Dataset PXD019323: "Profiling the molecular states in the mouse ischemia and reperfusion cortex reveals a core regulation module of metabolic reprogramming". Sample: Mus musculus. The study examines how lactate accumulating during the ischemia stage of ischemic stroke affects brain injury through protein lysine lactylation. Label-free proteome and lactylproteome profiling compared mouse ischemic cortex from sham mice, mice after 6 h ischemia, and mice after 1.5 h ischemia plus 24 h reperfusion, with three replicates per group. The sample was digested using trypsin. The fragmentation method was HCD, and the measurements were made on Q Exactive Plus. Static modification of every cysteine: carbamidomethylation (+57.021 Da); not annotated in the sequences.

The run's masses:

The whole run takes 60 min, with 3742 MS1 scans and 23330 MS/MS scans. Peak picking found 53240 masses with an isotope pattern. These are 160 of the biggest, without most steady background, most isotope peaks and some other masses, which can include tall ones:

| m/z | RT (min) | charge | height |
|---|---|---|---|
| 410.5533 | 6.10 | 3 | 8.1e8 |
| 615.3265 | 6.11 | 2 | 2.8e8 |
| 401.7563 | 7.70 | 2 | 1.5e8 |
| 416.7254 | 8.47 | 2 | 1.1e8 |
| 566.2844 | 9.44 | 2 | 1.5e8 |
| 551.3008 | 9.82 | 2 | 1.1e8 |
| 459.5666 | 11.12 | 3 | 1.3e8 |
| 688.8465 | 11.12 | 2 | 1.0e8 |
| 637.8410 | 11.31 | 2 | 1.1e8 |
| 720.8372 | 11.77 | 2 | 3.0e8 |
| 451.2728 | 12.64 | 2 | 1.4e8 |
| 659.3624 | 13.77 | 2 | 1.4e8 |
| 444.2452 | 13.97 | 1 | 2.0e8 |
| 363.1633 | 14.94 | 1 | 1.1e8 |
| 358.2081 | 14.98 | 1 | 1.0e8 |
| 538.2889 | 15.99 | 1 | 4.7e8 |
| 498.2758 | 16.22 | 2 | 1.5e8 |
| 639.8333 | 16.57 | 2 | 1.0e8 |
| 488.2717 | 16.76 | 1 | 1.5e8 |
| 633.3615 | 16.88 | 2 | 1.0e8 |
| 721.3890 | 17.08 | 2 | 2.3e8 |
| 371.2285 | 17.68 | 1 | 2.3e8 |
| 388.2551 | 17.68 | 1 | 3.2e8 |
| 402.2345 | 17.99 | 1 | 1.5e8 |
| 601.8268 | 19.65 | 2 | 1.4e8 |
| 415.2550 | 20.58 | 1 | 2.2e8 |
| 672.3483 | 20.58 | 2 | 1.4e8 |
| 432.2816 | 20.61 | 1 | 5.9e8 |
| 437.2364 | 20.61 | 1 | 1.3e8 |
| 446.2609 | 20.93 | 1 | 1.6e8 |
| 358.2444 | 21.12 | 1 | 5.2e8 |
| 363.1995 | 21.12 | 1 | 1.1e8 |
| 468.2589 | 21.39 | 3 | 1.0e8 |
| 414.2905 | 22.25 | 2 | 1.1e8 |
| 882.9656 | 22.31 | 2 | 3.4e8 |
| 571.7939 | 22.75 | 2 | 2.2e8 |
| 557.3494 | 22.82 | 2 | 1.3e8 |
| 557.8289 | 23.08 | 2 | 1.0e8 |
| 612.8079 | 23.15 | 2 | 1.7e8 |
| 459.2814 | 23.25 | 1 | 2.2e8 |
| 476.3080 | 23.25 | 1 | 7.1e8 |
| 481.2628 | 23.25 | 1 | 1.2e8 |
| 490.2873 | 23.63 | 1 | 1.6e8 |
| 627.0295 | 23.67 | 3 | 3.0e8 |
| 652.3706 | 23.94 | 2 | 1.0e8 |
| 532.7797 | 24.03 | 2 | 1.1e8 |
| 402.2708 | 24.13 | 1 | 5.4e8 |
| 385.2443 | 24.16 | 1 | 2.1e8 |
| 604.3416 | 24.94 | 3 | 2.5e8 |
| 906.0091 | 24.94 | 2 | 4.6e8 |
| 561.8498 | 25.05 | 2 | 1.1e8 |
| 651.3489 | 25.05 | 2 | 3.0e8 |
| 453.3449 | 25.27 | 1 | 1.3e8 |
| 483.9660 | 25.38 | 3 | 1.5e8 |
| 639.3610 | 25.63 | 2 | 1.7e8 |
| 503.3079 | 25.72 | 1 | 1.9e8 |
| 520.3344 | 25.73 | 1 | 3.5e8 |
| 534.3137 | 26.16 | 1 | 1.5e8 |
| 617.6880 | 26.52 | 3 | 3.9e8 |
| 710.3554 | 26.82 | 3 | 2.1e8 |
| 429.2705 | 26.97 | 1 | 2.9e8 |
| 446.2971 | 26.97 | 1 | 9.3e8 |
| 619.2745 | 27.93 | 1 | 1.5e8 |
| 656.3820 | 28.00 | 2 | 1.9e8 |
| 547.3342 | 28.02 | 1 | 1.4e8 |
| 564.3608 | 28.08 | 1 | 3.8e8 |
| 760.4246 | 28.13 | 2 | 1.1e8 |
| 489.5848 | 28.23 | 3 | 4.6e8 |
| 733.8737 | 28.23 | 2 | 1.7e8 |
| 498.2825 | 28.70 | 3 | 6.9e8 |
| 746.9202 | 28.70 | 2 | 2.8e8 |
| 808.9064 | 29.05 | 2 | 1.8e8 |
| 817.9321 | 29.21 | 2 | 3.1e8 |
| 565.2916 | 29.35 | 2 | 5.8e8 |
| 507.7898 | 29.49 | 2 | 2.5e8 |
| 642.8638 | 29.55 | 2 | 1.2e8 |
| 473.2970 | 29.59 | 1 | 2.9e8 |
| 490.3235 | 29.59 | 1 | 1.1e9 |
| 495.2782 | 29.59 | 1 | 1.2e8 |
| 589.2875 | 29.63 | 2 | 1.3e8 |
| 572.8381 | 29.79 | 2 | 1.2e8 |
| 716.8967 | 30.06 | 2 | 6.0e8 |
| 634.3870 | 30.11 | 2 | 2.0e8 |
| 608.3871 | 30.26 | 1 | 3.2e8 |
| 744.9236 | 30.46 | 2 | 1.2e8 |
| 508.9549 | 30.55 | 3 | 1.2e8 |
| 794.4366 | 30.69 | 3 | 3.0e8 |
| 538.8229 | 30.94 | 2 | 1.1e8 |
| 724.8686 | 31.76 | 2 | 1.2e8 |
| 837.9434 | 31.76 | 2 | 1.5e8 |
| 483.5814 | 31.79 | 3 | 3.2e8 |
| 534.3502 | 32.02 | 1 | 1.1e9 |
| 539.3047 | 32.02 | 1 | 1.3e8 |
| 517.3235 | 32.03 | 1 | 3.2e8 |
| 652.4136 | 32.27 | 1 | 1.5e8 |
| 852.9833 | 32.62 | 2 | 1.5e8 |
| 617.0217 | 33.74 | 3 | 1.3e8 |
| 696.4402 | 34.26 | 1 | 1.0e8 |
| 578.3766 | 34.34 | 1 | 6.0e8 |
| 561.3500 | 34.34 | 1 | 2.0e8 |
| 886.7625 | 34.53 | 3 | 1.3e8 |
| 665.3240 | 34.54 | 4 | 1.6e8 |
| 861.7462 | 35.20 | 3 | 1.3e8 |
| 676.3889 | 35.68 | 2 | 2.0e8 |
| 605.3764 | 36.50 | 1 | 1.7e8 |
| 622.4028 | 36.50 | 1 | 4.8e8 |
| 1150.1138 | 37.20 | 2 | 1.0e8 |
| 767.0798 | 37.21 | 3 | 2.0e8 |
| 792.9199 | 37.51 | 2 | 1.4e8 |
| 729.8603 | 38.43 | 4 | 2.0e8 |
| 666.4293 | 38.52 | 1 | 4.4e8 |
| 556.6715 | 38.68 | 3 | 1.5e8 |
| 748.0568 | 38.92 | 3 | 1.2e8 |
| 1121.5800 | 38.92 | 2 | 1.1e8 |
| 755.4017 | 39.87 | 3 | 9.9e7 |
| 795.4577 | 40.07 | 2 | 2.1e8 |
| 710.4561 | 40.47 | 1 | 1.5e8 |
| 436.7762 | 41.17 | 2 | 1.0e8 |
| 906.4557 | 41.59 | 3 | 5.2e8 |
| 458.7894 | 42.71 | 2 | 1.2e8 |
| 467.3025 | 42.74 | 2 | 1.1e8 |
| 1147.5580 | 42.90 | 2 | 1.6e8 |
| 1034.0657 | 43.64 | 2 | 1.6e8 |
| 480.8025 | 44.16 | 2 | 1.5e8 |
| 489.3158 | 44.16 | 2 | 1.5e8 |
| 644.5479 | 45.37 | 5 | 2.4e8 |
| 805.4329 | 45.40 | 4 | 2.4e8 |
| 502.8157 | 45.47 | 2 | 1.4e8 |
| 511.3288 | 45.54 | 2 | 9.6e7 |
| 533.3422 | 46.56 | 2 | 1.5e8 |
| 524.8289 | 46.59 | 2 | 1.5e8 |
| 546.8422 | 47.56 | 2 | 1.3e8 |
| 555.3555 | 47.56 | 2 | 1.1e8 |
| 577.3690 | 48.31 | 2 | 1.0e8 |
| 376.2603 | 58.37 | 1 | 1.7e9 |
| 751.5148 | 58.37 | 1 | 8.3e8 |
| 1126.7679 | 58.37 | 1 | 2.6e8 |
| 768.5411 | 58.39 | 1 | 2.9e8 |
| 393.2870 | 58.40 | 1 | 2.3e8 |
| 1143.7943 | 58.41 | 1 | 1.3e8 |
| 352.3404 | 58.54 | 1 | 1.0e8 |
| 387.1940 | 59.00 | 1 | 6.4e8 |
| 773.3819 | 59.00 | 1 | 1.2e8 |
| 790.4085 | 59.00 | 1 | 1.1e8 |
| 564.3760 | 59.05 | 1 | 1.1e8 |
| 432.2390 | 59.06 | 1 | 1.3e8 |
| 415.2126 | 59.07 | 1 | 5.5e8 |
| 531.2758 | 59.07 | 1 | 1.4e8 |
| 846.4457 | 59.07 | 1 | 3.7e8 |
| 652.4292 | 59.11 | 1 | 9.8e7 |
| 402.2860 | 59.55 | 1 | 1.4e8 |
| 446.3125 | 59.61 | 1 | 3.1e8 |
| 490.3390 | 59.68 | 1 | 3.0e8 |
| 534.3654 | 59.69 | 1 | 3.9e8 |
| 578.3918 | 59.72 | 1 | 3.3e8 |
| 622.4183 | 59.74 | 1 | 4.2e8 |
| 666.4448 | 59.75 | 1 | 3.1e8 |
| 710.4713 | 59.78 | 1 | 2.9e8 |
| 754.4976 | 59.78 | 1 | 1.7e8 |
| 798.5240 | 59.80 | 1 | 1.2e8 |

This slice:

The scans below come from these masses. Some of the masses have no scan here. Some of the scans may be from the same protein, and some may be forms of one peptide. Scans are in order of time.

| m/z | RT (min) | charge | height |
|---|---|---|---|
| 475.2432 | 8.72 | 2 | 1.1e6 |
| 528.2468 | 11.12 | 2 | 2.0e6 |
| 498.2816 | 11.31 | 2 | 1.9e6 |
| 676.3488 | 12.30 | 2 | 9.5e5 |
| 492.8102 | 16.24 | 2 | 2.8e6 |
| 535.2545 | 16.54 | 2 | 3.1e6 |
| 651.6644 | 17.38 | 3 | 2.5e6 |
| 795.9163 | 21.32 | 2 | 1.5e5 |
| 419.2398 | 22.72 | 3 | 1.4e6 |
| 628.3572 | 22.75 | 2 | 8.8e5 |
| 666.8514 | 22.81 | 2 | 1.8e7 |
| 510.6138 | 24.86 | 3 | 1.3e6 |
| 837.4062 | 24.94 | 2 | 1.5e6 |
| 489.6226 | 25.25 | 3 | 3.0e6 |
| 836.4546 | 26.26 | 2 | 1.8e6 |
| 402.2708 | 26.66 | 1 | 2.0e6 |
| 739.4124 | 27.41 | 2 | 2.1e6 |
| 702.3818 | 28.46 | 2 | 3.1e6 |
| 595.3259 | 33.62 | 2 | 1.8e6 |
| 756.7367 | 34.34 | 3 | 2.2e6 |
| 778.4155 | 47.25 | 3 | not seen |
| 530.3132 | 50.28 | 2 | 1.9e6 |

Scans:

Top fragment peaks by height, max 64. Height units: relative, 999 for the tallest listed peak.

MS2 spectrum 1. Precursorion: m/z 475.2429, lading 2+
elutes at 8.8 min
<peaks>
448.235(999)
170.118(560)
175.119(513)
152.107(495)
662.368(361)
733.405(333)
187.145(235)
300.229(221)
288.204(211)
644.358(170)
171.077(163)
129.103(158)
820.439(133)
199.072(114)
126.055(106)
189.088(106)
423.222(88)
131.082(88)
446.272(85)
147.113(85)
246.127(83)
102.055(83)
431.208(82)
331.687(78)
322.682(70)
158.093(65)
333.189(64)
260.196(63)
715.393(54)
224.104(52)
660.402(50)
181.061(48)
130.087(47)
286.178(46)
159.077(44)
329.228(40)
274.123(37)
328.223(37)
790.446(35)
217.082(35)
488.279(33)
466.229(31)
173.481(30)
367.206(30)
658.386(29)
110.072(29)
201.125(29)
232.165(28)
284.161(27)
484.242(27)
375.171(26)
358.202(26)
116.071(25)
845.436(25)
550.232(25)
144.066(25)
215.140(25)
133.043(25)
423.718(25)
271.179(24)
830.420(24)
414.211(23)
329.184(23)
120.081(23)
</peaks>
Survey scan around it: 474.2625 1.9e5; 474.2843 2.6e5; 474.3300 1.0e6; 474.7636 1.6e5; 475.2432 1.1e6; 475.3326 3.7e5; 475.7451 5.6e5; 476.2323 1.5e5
Peak labels: a1+ 102.055, internal SA-CO 131.082, imm(C(cam)) 133.043, y1-NH3+ 158.093, internal SA 159.077, y1+ 175.119, a2+ 189.088, b2-H2O+ 199.072, b2+ 217.082, internal CI-CO 246.127, y2-NH3+ 271.179, internal CI 274.123, internal AK[+86.0368] 286.178, y2+ 288.204, y4++ 331.687, y5++ 367.206, internal K[+86.0368]C 375.171, y3-NH3+ 431.208, y3+ 448.235, b4-H2O+ 484.242, y4-H2O+ 644.358, y4+ 662.368, y5+ 733.405, y6+ 820.439
Peptide call: ESAK[+86.0368]CIR
Certainty: 90%

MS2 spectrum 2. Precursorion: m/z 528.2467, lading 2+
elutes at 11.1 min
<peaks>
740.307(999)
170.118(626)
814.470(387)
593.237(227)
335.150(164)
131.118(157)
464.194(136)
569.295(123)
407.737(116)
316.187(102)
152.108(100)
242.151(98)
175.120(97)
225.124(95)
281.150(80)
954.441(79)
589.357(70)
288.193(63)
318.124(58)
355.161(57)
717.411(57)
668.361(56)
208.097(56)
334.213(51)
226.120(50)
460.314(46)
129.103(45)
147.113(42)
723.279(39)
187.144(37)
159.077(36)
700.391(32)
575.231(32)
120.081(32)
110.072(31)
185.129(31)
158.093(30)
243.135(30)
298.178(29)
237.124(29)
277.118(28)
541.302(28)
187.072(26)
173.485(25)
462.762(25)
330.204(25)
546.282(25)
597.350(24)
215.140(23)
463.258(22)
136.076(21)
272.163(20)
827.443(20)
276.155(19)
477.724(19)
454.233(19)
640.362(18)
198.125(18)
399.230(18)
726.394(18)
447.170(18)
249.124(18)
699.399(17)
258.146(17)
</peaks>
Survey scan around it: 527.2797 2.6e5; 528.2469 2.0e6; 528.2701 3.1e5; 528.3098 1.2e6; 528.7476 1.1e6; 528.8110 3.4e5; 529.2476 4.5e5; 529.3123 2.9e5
Peak labels: imm(F) 120.081, y1-NH3+ 158.093, y1+ 175.120, internal FE-CO 249.124, internal FE 277.118, a2+ 288.193, b2-H2O+ 298.178, b2+ 316.187, y2-NH3+ 318.124, y2+ 335.150, y3-NH3+ 447.170, b3+ 463.258, y3+ 464.194, y6++ 477.724, y4-H2O+ 575.231, y4+ 593.237, y5-NH3+ 723.279, y5+ 740.307, y6+ 954.441
Peptide call: TK[+86.0368]FEECR
Certainty: 90%

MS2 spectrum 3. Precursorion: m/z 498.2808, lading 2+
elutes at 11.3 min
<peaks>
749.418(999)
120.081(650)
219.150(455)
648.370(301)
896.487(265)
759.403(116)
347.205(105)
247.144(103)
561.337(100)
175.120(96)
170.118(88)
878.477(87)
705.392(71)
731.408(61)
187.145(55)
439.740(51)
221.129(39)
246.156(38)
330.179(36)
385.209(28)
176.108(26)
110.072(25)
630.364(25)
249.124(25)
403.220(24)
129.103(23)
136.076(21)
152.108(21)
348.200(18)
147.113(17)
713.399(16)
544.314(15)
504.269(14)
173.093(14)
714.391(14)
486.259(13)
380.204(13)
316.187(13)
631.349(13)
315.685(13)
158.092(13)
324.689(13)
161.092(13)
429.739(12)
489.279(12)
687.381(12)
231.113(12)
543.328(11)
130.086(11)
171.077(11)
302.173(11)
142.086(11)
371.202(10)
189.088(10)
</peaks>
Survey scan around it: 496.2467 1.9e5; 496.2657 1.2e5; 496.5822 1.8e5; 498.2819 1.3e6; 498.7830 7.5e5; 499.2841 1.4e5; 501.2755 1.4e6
Peak labels: imm(F) 120.081, y1-NH3+ 158.092, internal TS-CO 161.092, internal TS-H2O 171.077, internal TA 173.093, y1+ 175.120, internal TS 189.088, a2+ 219.150, internal FT-CO 221.129, internal FT-H2O 231.113, y2+ 246.156, b2+ 247.144, internal FT 249.124, internal SK[+86.0368] 302.173, y5-H2O++ 315.685, internal K[+86.0368]T 316.187, y5++ 324.689, b3-H2O+ 330.179, y3+ 347.205, internal TSK[+86.0368]-H2O 385.209, internal TSK[+86.0368] 403.220, y7-H2O++ 439.740, prec-H2O++ 489.279, internal TSK[+86.0368]T 504.269, y4-H2O+ 543.328, y4-NH3+ 544.314, y4+ 561.337, y5-H2O+ 630.364, b5-H2O+ 631.349, y5+ 648.370, y6-H2O+ 731.408, y6+ 749.418, y7-H2O+ 878.477, y7+ 896.487
Peptide call: VFTSK[+86.0368]TAR
Certainty: 90%

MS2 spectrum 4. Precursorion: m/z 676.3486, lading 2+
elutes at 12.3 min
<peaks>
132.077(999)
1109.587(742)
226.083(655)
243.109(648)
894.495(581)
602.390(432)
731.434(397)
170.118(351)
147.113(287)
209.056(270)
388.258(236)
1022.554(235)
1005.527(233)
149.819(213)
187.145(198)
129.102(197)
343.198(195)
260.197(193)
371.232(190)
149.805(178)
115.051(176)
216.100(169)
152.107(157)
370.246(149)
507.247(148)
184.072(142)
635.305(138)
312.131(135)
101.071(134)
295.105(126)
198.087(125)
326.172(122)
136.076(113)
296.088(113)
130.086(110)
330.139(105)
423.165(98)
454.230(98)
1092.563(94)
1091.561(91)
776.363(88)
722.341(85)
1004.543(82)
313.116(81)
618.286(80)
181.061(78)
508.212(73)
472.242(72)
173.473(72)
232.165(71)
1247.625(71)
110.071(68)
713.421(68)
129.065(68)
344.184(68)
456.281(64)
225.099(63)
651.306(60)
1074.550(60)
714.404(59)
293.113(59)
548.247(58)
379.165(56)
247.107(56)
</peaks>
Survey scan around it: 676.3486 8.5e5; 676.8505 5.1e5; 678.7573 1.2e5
Peak labels: imm(Q) 101.071, y1-H2O+ 129.102, y1-NH3+ 130.086, imm(Y) 136.076, y1+ 147.113, internal QS-H2O 198.087, internal QS 216.100, b2-H2O+ 225.099, b2-NH3+ 226.083, b2+ 243.109, y2+ 260.197, internal YE 293.113, b3-H2O+ 312.131, b3-NH3+ 313.116, internal EK[+86.0368]-H2O 326.172, b3+ 330.139, internal K[+86.0368]Q 343.198, internal EK[+86.0368] 344.184, y3-H2O+ 370.246, y3-NH3+ 371.232, internal SQY 379.165, y3+ 388.258, internal EK[+86.0368]Q-H2O 454.230, internal K[+86.0368]QL 456.281, internal EK[+86.0368]Q 472.242, internal YEK[+86.0368] 507.247, y4+ 602.390, internal QYEK[+86.0368] 635.305, y5-H2O+ 713.421, y5-NH3+ 714.404, y5+ 731.434, y6+ 894.495, y7-H2O+ 1004.543, y7-NH3+ 1005.527, y7+ 1022.554, y8-NH3+ 1092.563, y8+ 1109.587
Peptide call: NQSQYEK[+86.0368]QLK
Certainty: 90%

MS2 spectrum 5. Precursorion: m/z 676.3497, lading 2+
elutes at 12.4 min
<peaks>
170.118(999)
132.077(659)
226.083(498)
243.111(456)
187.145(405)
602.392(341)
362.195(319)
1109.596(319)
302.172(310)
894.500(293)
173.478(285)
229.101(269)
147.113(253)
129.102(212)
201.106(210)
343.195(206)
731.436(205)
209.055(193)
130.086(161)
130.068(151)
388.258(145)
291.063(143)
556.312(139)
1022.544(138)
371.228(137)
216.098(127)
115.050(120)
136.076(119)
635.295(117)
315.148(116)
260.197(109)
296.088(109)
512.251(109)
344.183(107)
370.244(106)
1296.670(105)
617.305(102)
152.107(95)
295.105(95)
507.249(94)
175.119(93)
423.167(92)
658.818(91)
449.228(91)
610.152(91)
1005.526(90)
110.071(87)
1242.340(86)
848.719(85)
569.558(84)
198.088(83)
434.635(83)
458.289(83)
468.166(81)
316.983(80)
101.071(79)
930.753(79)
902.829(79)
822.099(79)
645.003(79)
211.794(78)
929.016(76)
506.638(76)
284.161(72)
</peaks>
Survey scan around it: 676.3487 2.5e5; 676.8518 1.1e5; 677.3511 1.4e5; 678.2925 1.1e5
Same precursor as scan 4 and at about the same time. The peaks in common include that scan's b2+, y1+, y2+, y3+, y4+, y5+, y6+ and y8+.
Peak labels: imm(Q) 101.071, y1-H2O+ 129.102, y1-NH3+ 130.086, imm(Y) 136.076, y1+ 147.113, b2-NH3+ 226.083, b2+ 243.111, y2+ 260.197, y3-NH3+ 371.228, y3+ 388.258, internal YEK[+86.0368] 507.249, y4+ 602.392, y5+ 731.436, y6+ 894.500, y7-NH3+ 1005.526, y8+ 1109.596
Peptide call: NQSQYEK[+86.0368]QLK
Certainty: 90%

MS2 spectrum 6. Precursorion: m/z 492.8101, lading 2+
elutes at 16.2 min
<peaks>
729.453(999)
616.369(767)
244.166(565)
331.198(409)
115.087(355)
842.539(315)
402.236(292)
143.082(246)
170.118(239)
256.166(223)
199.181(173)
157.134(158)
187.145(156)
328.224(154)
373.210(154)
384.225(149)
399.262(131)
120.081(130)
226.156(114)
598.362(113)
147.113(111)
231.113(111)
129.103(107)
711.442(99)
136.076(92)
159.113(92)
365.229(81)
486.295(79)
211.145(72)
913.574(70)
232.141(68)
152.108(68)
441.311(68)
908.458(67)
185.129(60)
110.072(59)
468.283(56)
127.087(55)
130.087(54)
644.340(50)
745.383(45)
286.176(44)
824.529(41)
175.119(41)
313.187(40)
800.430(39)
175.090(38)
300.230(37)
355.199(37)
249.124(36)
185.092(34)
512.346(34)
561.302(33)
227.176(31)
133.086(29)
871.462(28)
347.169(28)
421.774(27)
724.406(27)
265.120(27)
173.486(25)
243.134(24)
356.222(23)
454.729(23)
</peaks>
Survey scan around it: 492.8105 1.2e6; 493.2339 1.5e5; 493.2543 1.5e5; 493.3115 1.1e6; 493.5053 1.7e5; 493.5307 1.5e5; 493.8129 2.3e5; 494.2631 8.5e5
Peak labels: a2+ 115.087, y1-H2O+ 129.103, y1-NH3+ 130.087, b2+ 143.082, y1+ 147.113, internal AI-CO 157.134, internal SP 185.092, internal AI 185.129, internal IL-CO 199.181, y2-H2O+ 226.156, internal IL 227.176, y2+ 244.166, b3+ 256.166, internal K[+86.0368]A 286.176, internal LK[+86.0368]-CO 300.230, y3-H2O+ 313.187, internal LK[+86.0368] 328.224, y3+ 331.198, internal K[+86.0368]AS-H2O 355.199, y6-H2O++ 356.222, y6++ 365.229, internal K[+86.0368]AS 373.210, y4-H2O+ 384.225, internal LK[+86.0368]A 399.262, y4+ 402.236, y7++ 421.774, internal ILK[+86.0368] 441.311, internal LK[+86.0368]AS 486.295, internal AILK[+86.0368] 512.346, y5-H2O+ 598.362, y5+ 616.369, y6-H2O+ 711.442, y6+ 729.453, y7-H2O+ 824.529, y7+ 842.539, y8+ 913.574
Peptide call: AAILK[+86.0368]ASPK
Certainty: 90%

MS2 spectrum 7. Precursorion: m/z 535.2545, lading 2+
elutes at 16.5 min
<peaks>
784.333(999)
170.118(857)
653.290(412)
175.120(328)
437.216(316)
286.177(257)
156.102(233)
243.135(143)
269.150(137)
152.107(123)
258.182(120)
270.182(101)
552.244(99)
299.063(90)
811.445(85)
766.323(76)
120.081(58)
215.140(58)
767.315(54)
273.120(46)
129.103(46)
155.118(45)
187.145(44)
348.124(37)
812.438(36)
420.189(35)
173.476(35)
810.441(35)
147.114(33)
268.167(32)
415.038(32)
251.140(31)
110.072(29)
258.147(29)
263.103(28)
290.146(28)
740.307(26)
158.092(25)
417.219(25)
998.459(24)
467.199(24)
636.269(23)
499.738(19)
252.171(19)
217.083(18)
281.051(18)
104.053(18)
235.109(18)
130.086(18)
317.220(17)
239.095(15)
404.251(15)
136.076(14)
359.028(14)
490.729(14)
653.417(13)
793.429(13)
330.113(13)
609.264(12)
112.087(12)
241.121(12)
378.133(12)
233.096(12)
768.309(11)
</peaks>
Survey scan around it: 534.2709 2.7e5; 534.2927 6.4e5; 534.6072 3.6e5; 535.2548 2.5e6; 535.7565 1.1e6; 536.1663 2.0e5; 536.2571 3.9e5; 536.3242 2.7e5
Peak labels: imm(M) 104.053, imm(R-NH3) 112.087, imm(F) 120.081, y1-NH3+ 158.092, y1+ 175.120, internal TD 217.083, internal MT 233.096, internal DF-CO 235.109, a2+ 258.182, internal DF 263.103, b2-H2O+ 268.167, b2-NH3+ 269.150, y2-NH3+ 273.120, b2+ 286.177, y2+ 290.146, internal MTD-H2O 330.113, internal MTD 348.124, internal DFD 378.133, b3+ 417.219, y3-NH3+ 420.189, y3+ 437.216, y7-H2O++ 490.729, y7++ 499.738, y4+ 552.244, y5-NH3+ 636.269, y5+ 653.290, y6-H2O+ 766.323, y6+ 784.333, y7+ 998.459
Peptide call: AK[+86.0368]MTDFDR
Certainty: 90%

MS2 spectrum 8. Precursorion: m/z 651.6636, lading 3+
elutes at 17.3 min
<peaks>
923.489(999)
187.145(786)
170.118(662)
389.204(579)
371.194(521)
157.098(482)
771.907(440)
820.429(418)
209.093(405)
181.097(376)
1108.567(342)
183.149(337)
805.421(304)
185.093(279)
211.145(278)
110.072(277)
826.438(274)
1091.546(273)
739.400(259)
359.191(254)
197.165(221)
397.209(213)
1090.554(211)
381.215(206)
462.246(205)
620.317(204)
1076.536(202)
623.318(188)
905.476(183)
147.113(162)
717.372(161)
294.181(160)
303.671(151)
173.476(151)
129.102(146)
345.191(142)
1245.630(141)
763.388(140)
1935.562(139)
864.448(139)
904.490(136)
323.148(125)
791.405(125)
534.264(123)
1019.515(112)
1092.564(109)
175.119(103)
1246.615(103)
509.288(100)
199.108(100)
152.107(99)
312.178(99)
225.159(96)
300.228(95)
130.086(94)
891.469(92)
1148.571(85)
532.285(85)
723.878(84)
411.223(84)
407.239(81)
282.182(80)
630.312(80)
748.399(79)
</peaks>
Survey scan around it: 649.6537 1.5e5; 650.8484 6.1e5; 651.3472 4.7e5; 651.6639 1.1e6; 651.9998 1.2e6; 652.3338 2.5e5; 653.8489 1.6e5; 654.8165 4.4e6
Peak labels: imm(H) 110.072, y1-H2O+ 129.102, y1-NH3+ 130.086, y1+ 147.113, a2+ 199.108, b2-H2O+ 209.093, y2+ 294.181, internal HGQ 323.148, y3+ 381.215, y8++ 462.246, internal PSIHGQ 620.317, y11++ 623.318, internal PSSGK[+86.0368]S 630.312, y6+ 739.400, y14-NH3++ 763.388, y14++ 771.907, y15++ 820.429, y7+ 826.438, y8-H2O+ 905.476, y8+ 923.489, y10-H2O+ 1090.554, y10-NH3+ 1091.546, y10+ 1108.567, y11+ 1245.630
Peptide call: EPSPPSIHGQPSSGK[+86.0368]SFK
Certainty: 85%

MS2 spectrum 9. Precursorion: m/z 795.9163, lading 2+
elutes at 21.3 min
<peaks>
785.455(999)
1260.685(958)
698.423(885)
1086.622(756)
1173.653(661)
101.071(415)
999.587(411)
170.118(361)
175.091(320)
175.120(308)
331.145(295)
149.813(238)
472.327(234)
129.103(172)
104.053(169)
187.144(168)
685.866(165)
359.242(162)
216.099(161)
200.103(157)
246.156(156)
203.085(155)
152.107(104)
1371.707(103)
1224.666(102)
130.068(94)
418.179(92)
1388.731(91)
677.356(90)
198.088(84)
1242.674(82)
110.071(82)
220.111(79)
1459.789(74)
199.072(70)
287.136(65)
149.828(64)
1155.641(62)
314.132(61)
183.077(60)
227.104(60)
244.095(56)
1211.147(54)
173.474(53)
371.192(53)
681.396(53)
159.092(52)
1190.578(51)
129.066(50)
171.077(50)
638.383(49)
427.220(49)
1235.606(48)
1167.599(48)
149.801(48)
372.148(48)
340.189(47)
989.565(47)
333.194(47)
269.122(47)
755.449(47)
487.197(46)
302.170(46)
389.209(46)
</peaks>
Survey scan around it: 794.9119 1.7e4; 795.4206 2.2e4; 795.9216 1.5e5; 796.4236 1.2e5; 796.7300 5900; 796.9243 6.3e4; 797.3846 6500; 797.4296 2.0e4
Peak labels: imm(Q) 101.071, imm(M) 104.053, a2+ 175.091, y1+ 175.120, internal QS-H2O 198.088, internal AQ 200.103, b2+ 203.085, internal QS 216.099, internal PE 227.104, y2+ 246.156, internal AQS 287.136, internal SK[+86.0368] 302.170, b3+ 331.145, internal PEL 340.189, y3+ 359.242, b4+ 418.179, internal SPEL 427.220, y4+ 472.327, b5-H2O+ 487.197, y6-NH3+ 681.396, y12-H2O++ 685.866, y6+ 698.423, y7+ 785.455, y8+ 999.587, y9+ 1086.622, y10-H2O+ 1155.641, y10+ 1173.653, y11-H2O+ 1242.674, y11+ 1260.685, y12-NH3+ 1371.707, y13+ 1459.789
Peptide call: MAQSSSK[+86.0368]SPELLAR
Certainty: 90%

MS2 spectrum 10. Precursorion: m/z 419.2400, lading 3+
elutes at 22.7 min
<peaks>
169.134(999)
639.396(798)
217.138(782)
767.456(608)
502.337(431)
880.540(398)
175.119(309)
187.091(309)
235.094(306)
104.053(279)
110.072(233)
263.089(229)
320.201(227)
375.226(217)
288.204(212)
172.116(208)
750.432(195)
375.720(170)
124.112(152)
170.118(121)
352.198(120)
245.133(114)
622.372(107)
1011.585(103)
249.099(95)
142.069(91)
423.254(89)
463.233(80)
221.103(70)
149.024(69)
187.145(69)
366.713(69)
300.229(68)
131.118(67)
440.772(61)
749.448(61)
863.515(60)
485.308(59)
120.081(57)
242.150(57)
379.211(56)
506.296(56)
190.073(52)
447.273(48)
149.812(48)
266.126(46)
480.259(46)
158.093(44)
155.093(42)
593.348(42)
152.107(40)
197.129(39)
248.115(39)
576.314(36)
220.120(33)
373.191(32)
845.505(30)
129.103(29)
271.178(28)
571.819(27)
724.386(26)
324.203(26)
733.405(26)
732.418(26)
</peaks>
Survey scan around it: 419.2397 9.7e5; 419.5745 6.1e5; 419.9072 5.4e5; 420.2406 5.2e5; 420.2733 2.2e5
Peak labels: imm(M) 104.053, imm(H) 110.072, y1-NH3+ 158.093, y1+ 175.119, a2+ 217.138, internal MM-CO 235.094, internal LQ 242.150, b2+ 245.133, internal MM 263.089, internal QH 266.126, y2-NH3+ 271.178, y2+ 288.204, y4++ 320.201, internal HK[+86.0368]-CO 324.203, internal HK[+86.0368] 352.198, internal MLQ 373.191, y5-NH3++ 375.720, internal LQH 379.211, y6++ 440.772, internal QHK[+86.0368] 480.259, y3-NH3+ 485.308, y3+ 502.337, y7++ 506.296, y8++ 571.819, y4-NH3+ 622.372, y4+ 639.396, y5-NH3+ 750.432, y5+ 767.456, y6-NH3+ 863.515, y6+ 880.540, y7+ 1011.585
Peptide call: LMMLQHK[+86.0368]IR
Certainty: 90%

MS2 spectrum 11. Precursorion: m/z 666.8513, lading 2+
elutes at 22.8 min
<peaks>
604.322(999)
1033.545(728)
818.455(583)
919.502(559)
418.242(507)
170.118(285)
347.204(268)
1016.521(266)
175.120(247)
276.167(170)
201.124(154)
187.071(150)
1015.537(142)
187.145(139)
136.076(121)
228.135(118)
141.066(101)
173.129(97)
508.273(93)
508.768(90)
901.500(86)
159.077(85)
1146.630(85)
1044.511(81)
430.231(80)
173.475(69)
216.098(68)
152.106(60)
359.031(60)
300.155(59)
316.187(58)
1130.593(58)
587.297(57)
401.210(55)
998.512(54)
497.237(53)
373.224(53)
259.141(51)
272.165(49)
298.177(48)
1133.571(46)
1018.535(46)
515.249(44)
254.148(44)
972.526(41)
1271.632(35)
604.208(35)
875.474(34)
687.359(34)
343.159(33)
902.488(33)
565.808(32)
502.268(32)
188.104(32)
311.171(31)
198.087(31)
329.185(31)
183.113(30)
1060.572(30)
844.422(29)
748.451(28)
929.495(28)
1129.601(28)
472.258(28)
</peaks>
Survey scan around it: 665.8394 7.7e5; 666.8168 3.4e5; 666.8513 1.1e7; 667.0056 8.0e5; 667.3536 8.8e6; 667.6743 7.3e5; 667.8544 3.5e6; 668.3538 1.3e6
Peak labels: a2+ 159.077, y1+ 175.120, b2+ 187.071, internal NT-CO 188.104, internal NT-H2O 198.087, internal NT 216.098, internal IN 228.135, y2-NH3+ 259.141, y2+ 276.167, internal TK[+86.0368]-H2O 298.177, b3+ 300.155, internal INT-H2O 311.171, internal TK[+86.0368] 316.187, internal INT 329.185, internal DIN 343.159, y3+ 347.204, y4+ 418.242, internal NTK[+86.0368] 430.231, internal K[+86.0368]WA 472.258, b5-H2O+ 497.237, internal TK[+86.0368]W 502.268, y8-H2O++ 508.273, y8-NH3++ 508.768, b5+ 515.249, y5-NH3+ 587.297, y5+ 604.322, y6+ 818.455, y7+ 919.502, y8-H2O+ 1015.537, y8-NH3+ 1016.521, y8+ 1033.545, y9-NH3+ 1129.601, y9+ 1146.630
Peptide call: ADINTK[+86.0368]WAATR
Certainty: 90%

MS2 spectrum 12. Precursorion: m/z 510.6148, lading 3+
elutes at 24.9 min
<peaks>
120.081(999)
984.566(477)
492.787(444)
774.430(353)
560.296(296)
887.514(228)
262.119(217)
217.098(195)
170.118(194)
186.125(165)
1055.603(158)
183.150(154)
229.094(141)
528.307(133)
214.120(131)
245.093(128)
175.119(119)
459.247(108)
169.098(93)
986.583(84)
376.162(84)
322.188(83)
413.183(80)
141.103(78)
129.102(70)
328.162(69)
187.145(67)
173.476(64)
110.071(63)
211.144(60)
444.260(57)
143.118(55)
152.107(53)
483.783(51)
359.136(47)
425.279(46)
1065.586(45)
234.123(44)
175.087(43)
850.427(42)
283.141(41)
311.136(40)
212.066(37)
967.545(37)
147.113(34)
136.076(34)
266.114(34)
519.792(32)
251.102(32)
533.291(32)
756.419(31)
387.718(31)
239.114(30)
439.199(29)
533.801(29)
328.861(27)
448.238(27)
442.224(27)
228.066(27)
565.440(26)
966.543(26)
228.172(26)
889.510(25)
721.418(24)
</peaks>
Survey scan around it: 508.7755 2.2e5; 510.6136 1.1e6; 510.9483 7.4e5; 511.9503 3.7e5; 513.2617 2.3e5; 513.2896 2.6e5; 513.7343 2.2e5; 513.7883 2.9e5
Peak labels: imm(H) 110.071, imm(F) 120.081, internal AP-CO 141.103, internal AP 169.098, y1+ 175.119, internal PL-CO 183.150, internal NV-CO 186.125, internal PL 211.144, internal NV 214.120, internal NN 229.094, a2+ 234.123, internal TH 239.114, b2-NH3+ 245.093, b2+ 262.119, y2+ 322.188, internal NNV 328.162, b3-NH3+ 359.136, b3+ 376.162, y5++ 387.718, internal PLK[+86.0368] 425.279, y3-NH3+ 442.224, y6++ 444.260, y3+ 459.247, y7-H2O++ 483.783, y7++ 492.787, y8-NH3++ 519.792, y8++ 528.307, y4+ 560.296, y5+ 774.430, y6+ 887.514, y7-NH3+ 967.545, y7+ 984.566, y8+ 1055.603
Peptide call: FNNVAPLK[+86.0368]THFR
Certainty: 90%

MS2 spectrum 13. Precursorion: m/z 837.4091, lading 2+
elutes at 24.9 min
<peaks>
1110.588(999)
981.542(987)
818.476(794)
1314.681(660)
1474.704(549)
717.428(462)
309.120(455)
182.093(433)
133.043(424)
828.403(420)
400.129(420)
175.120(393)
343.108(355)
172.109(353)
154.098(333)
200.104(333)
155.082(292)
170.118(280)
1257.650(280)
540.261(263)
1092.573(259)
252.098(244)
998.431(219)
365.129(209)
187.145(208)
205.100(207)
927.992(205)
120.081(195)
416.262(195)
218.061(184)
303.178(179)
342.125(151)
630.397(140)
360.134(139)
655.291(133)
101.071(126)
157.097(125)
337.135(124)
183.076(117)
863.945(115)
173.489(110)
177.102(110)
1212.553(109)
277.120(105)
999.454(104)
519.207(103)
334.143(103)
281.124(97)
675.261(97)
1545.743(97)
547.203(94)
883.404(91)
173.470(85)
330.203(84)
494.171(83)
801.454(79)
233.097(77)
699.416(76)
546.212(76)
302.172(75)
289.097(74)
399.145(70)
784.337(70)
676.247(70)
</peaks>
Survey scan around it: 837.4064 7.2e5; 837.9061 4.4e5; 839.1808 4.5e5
Peak labels: a1+ 101.071, imm(F) 120.081, imm(C(cam)) 133.043, a2+ 172.109, y1+ 175.120, internal GF-CO 177.102, b2-H2O+ 182.093, b2-NH3+ 183.076, b2+ 200.104, internal GF 205.100, internal CG 218.061, internal FE 277.120, internal ACG 289.097, internal SK[+86.0368] 302.172, y2+ 303.178, internal GFE 334.143, b3-H2O+ 342.125, b3-NH3+ 343.108, b3+ 360.134, internal CGF 365.129, b4-H2O+ 399.145, b4-NH3+ 400.129, y3+ 416.262, internal CGFE 494.171, b5-H2O+ 546.212, b5-NH3+ 547.203, y4+ 630.397, b6-H2O+ 675.261, b6-NH3+ 676.247, y5-H2O+ 699.416, y5+ 717.428, y6-NH3+ 801.454, y6+ 818.476, prec-H2O++ 828.403, y7+ 981.542, y8-H2O+ 1092.573, y8+ 1110.588, y9+ 1257.650, y10+ 1314.681, y11+ 1474.704, y12+ 1545.743
Peptide call: QACGFEYTSK[+86.0368]LQR
Certainty: 90%

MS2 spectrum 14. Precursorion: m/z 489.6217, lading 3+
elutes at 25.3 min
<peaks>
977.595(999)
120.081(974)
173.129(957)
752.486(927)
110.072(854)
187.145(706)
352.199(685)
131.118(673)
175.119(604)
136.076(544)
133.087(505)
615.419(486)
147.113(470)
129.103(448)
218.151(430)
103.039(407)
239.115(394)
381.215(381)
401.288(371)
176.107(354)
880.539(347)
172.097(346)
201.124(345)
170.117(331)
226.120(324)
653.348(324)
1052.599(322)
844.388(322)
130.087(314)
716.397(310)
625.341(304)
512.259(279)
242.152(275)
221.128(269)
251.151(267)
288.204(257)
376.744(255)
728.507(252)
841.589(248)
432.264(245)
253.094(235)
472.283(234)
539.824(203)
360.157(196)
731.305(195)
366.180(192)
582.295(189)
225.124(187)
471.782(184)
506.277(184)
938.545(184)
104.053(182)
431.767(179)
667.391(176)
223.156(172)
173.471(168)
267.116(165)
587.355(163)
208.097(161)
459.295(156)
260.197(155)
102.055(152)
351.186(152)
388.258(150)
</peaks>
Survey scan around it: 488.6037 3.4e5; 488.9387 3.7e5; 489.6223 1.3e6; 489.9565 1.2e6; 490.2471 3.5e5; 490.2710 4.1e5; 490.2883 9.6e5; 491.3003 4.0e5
Peak labels: imm(H) 110.072, imm(F) 120.081, y1+ 175.119, b2-NH3+ 225.124, b2+ 242.152, y2+ 288.204, y5++ 376.744, y3+ 401.288, y6-NH3++ 432.264, y8++ 539.824, y4+ 615.419, y5+ 752.486, y6+ 880.539, y7+ 977.595
Peptide call: LQFTPQHK[+86.0368]LLR
Certainty: 90%

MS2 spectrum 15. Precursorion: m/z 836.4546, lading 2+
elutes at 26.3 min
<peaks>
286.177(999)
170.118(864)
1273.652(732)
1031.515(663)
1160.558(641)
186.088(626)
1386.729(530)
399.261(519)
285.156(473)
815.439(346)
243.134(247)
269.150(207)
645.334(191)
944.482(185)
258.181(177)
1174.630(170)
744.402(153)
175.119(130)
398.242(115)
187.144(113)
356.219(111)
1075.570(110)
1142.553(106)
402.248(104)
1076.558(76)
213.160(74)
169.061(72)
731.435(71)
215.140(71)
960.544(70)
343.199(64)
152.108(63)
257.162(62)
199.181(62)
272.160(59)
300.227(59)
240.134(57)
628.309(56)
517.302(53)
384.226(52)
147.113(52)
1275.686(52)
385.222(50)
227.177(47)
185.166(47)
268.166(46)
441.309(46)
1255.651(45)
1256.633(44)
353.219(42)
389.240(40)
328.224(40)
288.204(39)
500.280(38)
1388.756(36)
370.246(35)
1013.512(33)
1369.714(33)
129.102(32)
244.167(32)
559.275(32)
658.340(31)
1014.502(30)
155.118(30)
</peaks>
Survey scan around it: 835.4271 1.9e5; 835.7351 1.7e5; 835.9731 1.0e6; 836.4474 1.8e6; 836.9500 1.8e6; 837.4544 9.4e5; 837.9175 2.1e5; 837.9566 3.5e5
Peak labels: y1+ 175.119, internal LL-CO 199.181, internal LE-CO 215.140, internal LL 227.177, internal LE 243.134, a2+ 258.181, b2-H2O+ 268.166, b2-NH3+ 269.150, internal AVN 285.156, b2+ 286.177, y2+ 288.204, internal K[+86.0368]L-CO 300.227, internal K[+86.0368]L 328.224, internal LLE 356.219, y3-NH3+ 385.222, b3+ 399.261, y3+ 402.248, internal K[+86.0368]LL 441.309, y5-NH3+ 628.309, y5+ 645.334, y6+ 744.402, y7+ 815.439, y8+ 944.482, y9-H2O+ 1013.512, y9+ 1031.515, y10-H2O+ 1142.553, y10+ 1160.558, y11+ 1273.652, y12+ 1386.729
Peptide call: AK[+86.0368]LLESEAVNENLR
Certainty: 90%

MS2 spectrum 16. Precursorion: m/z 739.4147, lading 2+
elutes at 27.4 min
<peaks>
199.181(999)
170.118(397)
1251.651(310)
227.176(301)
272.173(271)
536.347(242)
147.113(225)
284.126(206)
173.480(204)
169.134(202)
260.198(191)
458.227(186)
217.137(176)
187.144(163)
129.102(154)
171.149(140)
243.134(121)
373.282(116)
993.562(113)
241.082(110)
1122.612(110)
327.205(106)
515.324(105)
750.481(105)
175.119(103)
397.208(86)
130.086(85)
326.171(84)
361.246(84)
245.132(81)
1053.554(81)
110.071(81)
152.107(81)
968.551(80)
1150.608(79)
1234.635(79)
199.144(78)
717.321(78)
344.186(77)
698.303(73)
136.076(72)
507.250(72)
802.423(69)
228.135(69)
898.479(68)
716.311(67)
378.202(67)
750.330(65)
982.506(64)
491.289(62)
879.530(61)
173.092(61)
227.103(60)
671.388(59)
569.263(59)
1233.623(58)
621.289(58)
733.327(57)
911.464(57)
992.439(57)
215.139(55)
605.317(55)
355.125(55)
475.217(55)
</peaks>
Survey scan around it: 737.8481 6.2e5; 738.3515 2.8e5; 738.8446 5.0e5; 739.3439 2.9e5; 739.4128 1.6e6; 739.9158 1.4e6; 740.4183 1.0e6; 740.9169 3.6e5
Peak labels: y1-H2O+ 129.102, y1-NH3+ 130.086, imm(Y) 136.076, y1+ 147.113, a2+ 199.181, b2+ 227.176, y2+ 260.198, y3+ 373.282, internal NEK[+86.0368] 458.227, internal K[+86.0368]YI 491.289, internal EK[+86.0368]Y 507.250, y4+ 536.347, internal NEK[+86.0368]Y 621.289, y5+ 750.481, y6+ 879.530, y7+ 993.562, y8+ 1122.612, y9-NH3+ 1234.635, y9+ 1251.651
Peptide call: LIEENEK[+86.0368]YILK
Certainty: 90%

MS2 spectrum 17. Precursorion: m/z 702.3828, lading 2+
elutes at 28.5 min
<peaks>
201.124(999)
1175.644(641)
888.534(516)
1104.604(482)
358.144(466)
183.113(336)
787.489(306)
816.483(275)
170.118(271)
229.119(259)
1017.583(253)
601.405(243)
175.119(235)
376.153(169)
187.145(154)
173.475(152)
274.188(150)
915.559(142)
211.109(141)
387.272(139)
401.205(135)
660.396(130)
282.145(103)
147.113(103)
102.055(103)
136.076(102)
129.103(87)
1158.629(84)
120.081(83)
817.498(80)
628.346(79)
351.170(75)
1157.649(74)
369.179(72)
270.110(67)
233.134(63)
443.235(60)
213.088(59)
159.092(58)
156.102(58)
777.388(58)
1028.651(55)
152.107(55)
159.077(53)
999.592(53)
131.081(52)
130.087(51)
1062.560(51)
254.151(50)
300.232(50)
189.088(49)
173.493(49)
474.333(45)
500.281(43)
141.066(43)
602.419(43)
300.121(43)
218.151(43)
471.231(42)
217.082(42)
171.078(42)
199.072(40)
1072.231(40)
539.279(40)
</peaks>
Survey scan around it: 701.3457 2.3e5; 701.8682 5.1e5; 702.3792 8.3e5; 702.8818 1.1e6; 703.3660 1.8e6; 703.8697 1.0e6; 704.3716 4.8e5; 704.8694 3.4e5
Peak labels: a1+ 102.055, internal AS-CO 131.081, internal AS-H2O 141.066, internal AS 159.077, imm(W) 159.092, y1+ 175.119, internal SE-CO 189.088, internal SE-H2O 199.072, a2+ 201.124, b2-H2O+ 211.109, internal SE 217.082, b2+ 229.119, y2+ 274.188, b3-H2O+ 282.145, b4-H2O+ 369.179, y3+ 387.272, y7-H2O++ 500.281, y4+ 601.405, y5+ 787.489, y6+ 888.534, y7+ 1017.583, y8+ 1104.604, y9-H2O+ 1157.649, y9-NH3+ 1158.629, y9+ 1175.644
Peptide call: EVASETWK[+86.0368]IVR
Certainty: 90%

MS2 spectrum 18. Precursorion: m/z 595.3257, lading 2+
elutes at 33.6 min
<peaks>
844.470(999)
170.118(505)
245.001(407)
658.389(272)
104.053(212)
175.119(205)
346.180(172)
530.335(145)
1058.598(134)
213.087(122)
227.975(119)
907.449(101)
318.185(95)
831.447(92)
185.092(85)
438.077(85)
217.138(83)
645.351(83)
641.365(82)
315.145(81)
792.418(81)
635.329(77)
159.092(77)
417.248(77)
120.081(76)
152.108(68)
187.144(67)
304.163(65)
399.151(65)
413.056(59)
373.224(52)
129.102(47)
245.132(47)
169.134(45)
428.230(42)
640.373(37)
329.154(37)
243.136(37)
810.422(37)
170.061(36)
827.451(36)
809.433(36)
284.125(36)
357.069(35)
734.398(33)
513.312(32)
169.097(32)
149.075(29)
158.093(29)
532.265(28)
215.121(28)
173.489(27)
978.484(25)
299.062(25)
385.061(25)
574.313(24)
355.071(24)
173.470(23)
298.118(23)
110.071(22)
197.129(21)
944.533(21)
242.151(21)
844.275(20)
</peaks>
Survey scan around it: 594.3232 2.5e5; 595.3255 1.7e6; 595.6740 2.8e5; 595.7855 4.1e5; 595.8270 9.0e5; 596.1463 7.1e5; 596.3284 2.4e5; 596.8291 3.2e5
Peak labels: imm(M) 104.053, y1-NH3+ 158.093, imm(W) 159.092, y1+ 175.119, internal QL 242.151, internal LE 243.136, y2+ 304.163, internal WQ 315.145, a2+ 318.185, b2-NH3+ 329.154, b2+ 346.180, y3+ 417.248, internal WQL 428.230, y4+ 530.335, b3+ 532.265, y5-H2O+ 640.373, y5-NH3+ 641.365, y5+ 658.389, y6-NH3+ 827.451, y6+ 844.470, y7+ 1058.598
Peptide call: MK[+86.0368]WQLLER
Certainty: 90%

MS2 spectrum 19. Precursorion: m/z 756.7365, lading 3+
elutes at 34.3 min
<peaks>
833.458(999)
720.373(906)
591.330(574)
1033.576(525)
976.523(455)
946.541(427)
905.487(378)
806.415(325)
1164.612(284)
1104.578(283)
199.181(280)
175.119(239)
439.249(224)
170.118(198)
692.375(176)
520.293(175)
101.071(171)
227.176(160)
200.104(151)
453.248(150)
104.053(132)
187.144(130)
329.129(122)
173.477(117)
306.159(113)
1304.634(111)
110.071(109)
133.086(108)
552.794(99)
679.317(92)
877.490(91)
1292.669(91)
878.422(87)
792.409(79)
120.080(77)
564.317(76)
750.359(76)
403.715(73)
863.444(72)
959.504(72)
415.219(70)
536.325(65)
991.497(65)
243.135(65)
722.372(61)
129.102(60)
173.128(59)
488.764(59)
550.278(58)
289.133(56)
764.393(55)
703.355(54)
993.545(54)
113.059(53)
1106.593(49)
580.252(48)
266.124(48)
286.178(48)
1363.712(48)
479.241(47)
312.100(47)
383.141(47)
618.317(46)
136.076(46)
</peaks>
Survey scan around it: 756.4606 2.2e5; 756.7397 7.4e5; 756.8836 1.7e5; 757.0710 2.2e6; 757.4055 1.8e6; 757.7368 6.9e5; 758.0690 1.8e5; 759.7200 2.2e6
Peak labels: imm(Q) 101.071, imm(M) 104.053, imm(H) 110.071, y1+ 175.119, a2+ 199.181, internal AQ 200.104, b2+ 227.176, internal LE 243.135, internal HQ 266.124, internal AK[+86.0368] 286.178, y2-NH3+ 289.133, y2+ 306.159, b7++ 403.715, internal EAK[+86.0368] 415.219, b8++ 453.248, b9++ 488.764, y3+ 520.293, b10++ 552.794, b5+ 564.317, y4+ 591.330, b11++ 618.317, b6+ 692.375, y5+ 720.373, b7+ 806.415, y6+ 833.458, a8+ 877.490, b8+ 905.487, y7+ 946.541, b9-NH3+ 959.504, b9+ 976.523, y8+ 1033.576, b10+ 1104.578, y9+ 1164.612, y10+ 1292.669, b12-H2O+ 1304.634, y11+ 1363.712
Peptide call: ILEAHQNVAQMSLIEAK[+86.0368]MR
Certainty: 90%

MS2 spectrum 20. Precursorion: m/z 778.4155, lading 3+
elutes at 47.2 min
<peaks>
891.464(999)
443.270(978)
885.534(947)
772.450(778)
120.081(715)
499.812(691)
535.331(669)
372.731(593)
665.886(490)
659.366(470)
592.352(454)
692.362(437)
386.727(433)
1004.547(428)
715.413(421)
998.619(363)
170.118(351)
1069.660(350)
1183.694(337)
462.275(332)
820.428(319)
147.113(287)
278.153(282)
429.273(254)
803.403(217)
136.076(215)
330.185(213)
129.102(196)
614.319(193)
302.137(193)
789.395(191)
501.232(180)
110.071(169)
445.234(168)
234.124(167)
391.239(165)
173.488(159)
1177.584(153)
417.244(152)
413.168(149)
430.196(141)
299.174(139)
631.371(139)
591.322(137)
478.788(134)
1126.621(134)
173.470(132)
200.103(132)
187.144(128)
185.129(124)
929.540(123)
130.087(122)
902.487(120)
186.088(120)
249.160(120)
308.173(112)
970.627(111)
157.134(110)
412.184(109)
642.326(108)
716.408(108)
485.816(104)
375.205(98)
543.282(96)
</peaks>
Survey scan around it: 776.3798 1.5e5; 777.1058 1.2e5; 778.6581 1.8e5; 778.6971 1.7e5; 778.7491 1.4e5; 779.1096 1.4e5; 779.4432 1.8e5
Peak labels: imm(H) 110.071, imm(F) 120.081, y1-H2O+ 129.102, y1-NH3+ 130.087, imm(Y) 136.076, y1+ 147.113, a2+ 249.160, y4+ 417.244, b5+ 642.326, y7+ 715.413, b6+ 789.395, b7+ 902.487, y8+ 929.540, b10+ 1177.584
Peptide call: YLLDHFLSMGINK[+86.0368]GLQAAQK
Certainty: 40%

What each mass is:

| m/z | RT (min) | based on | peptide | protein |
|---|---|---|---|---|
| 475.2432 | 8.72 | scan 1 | ESAK[+86.0368]CIR | Kif21a |
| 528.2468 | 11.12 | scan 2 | TK[+86.0368]FEECR | Ranbp1 |
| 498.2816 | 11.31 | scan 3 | VFTSK[+86.0368]TAR | Kif21a |
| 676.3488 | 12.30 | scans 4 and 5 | NQSQYEK[+86.0368]QLK | Kif21a |
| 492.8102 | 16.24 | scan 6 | AAILK[+86.0368]ASPK | Rpl14 |
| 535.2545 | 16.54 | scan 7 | AK[+86.0368]MTDFDR | Rpl14 |
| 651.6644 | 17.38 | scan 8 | EPSPPSIHGQPSSGK[+86.0368]SFK | Ncam2 |
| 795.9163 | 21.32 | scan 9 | MAQSSSK[+86.0368]SPELLAR | Cul1 |
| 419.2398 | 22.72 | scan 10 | LMMLQHK[+86.0368]IR | Kif21a |
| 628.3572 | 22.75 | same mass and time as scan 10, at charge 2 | LMMLQHK[+86.0368]IR | Kif21a |
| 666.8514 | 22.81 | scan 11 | ADINTK[+86.0368]WAATR | Rpl14 |
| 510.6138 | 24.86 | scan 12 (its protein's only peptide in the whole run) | FNNVAPLK[+86.0368]THFR | Cntnap1 (rests on one peptide) |
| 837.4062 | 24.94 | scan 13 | QACGFEYTSK[+86.0368]LQR | Cul1 |
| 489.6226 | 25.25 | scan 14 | LQFTPQHK[+86.0368]LLR | Fermt2 |
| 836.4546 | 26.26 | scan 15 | AK[+86.0368]LLESEAVNENLR | Kif21a |
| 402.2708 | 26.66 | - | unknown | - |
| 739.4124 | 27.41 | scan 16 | LIEENEK[+86.0368]YILK | Ncam2 |
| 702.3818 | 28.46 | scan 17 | EVASETWK[+86.0368]IVR | Ncam2 |
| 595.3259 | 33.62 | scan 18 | MK[+86.0368]WQLLER | Kif21a |
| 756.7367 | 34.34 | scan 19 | ILEAHQNVAQMSLIEAK[+86.0368]MR | Fermt2 |
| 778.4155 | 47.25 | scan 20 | YLLDHFLSMGINK[+86.0368]GLQAAQK (only a guess) | Kif21a, if the peptide is right |
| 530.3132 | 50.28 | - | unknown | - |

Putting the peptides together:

- Scans 1, 3, 4, 5, 10, 15 and 18: 6 peptides of Kinesin-like protein KIF21A (Kif21a, Q9QXL2). These scans cover residues 491-504, 684-692, 750-759, 915-930 and 1415-1421 of its 1672 residues. Scan 20 may belong here too.
- Scans 6, 7 and 11: 3 peptides of Large ribosomal subunit protein eL14 (Rpl14, Q9CR57). These scans cover residues 80-90, 102-109 and 133-141 of its 217 residues.
- Scans 8, 16 and 17: 3 peptides of Neural cell adhesion molecule 2 (Ncam2, O35136). These scans cover residues 250-260, 536-546 and 593-610 of its 837 residues.
- Scans 9 and 13: 2 peptides of Cullin-1 (Cul1, Q9WTX6). These scans cover residues 411-424 and 494-506 of its 776 residues.
- Scans 14 and 19: 2 peptides of Fermitin family homolog 2 (Fermt2, Q8CIB5). These scans cover residues 90-100 and 539-557 of its 680 residues.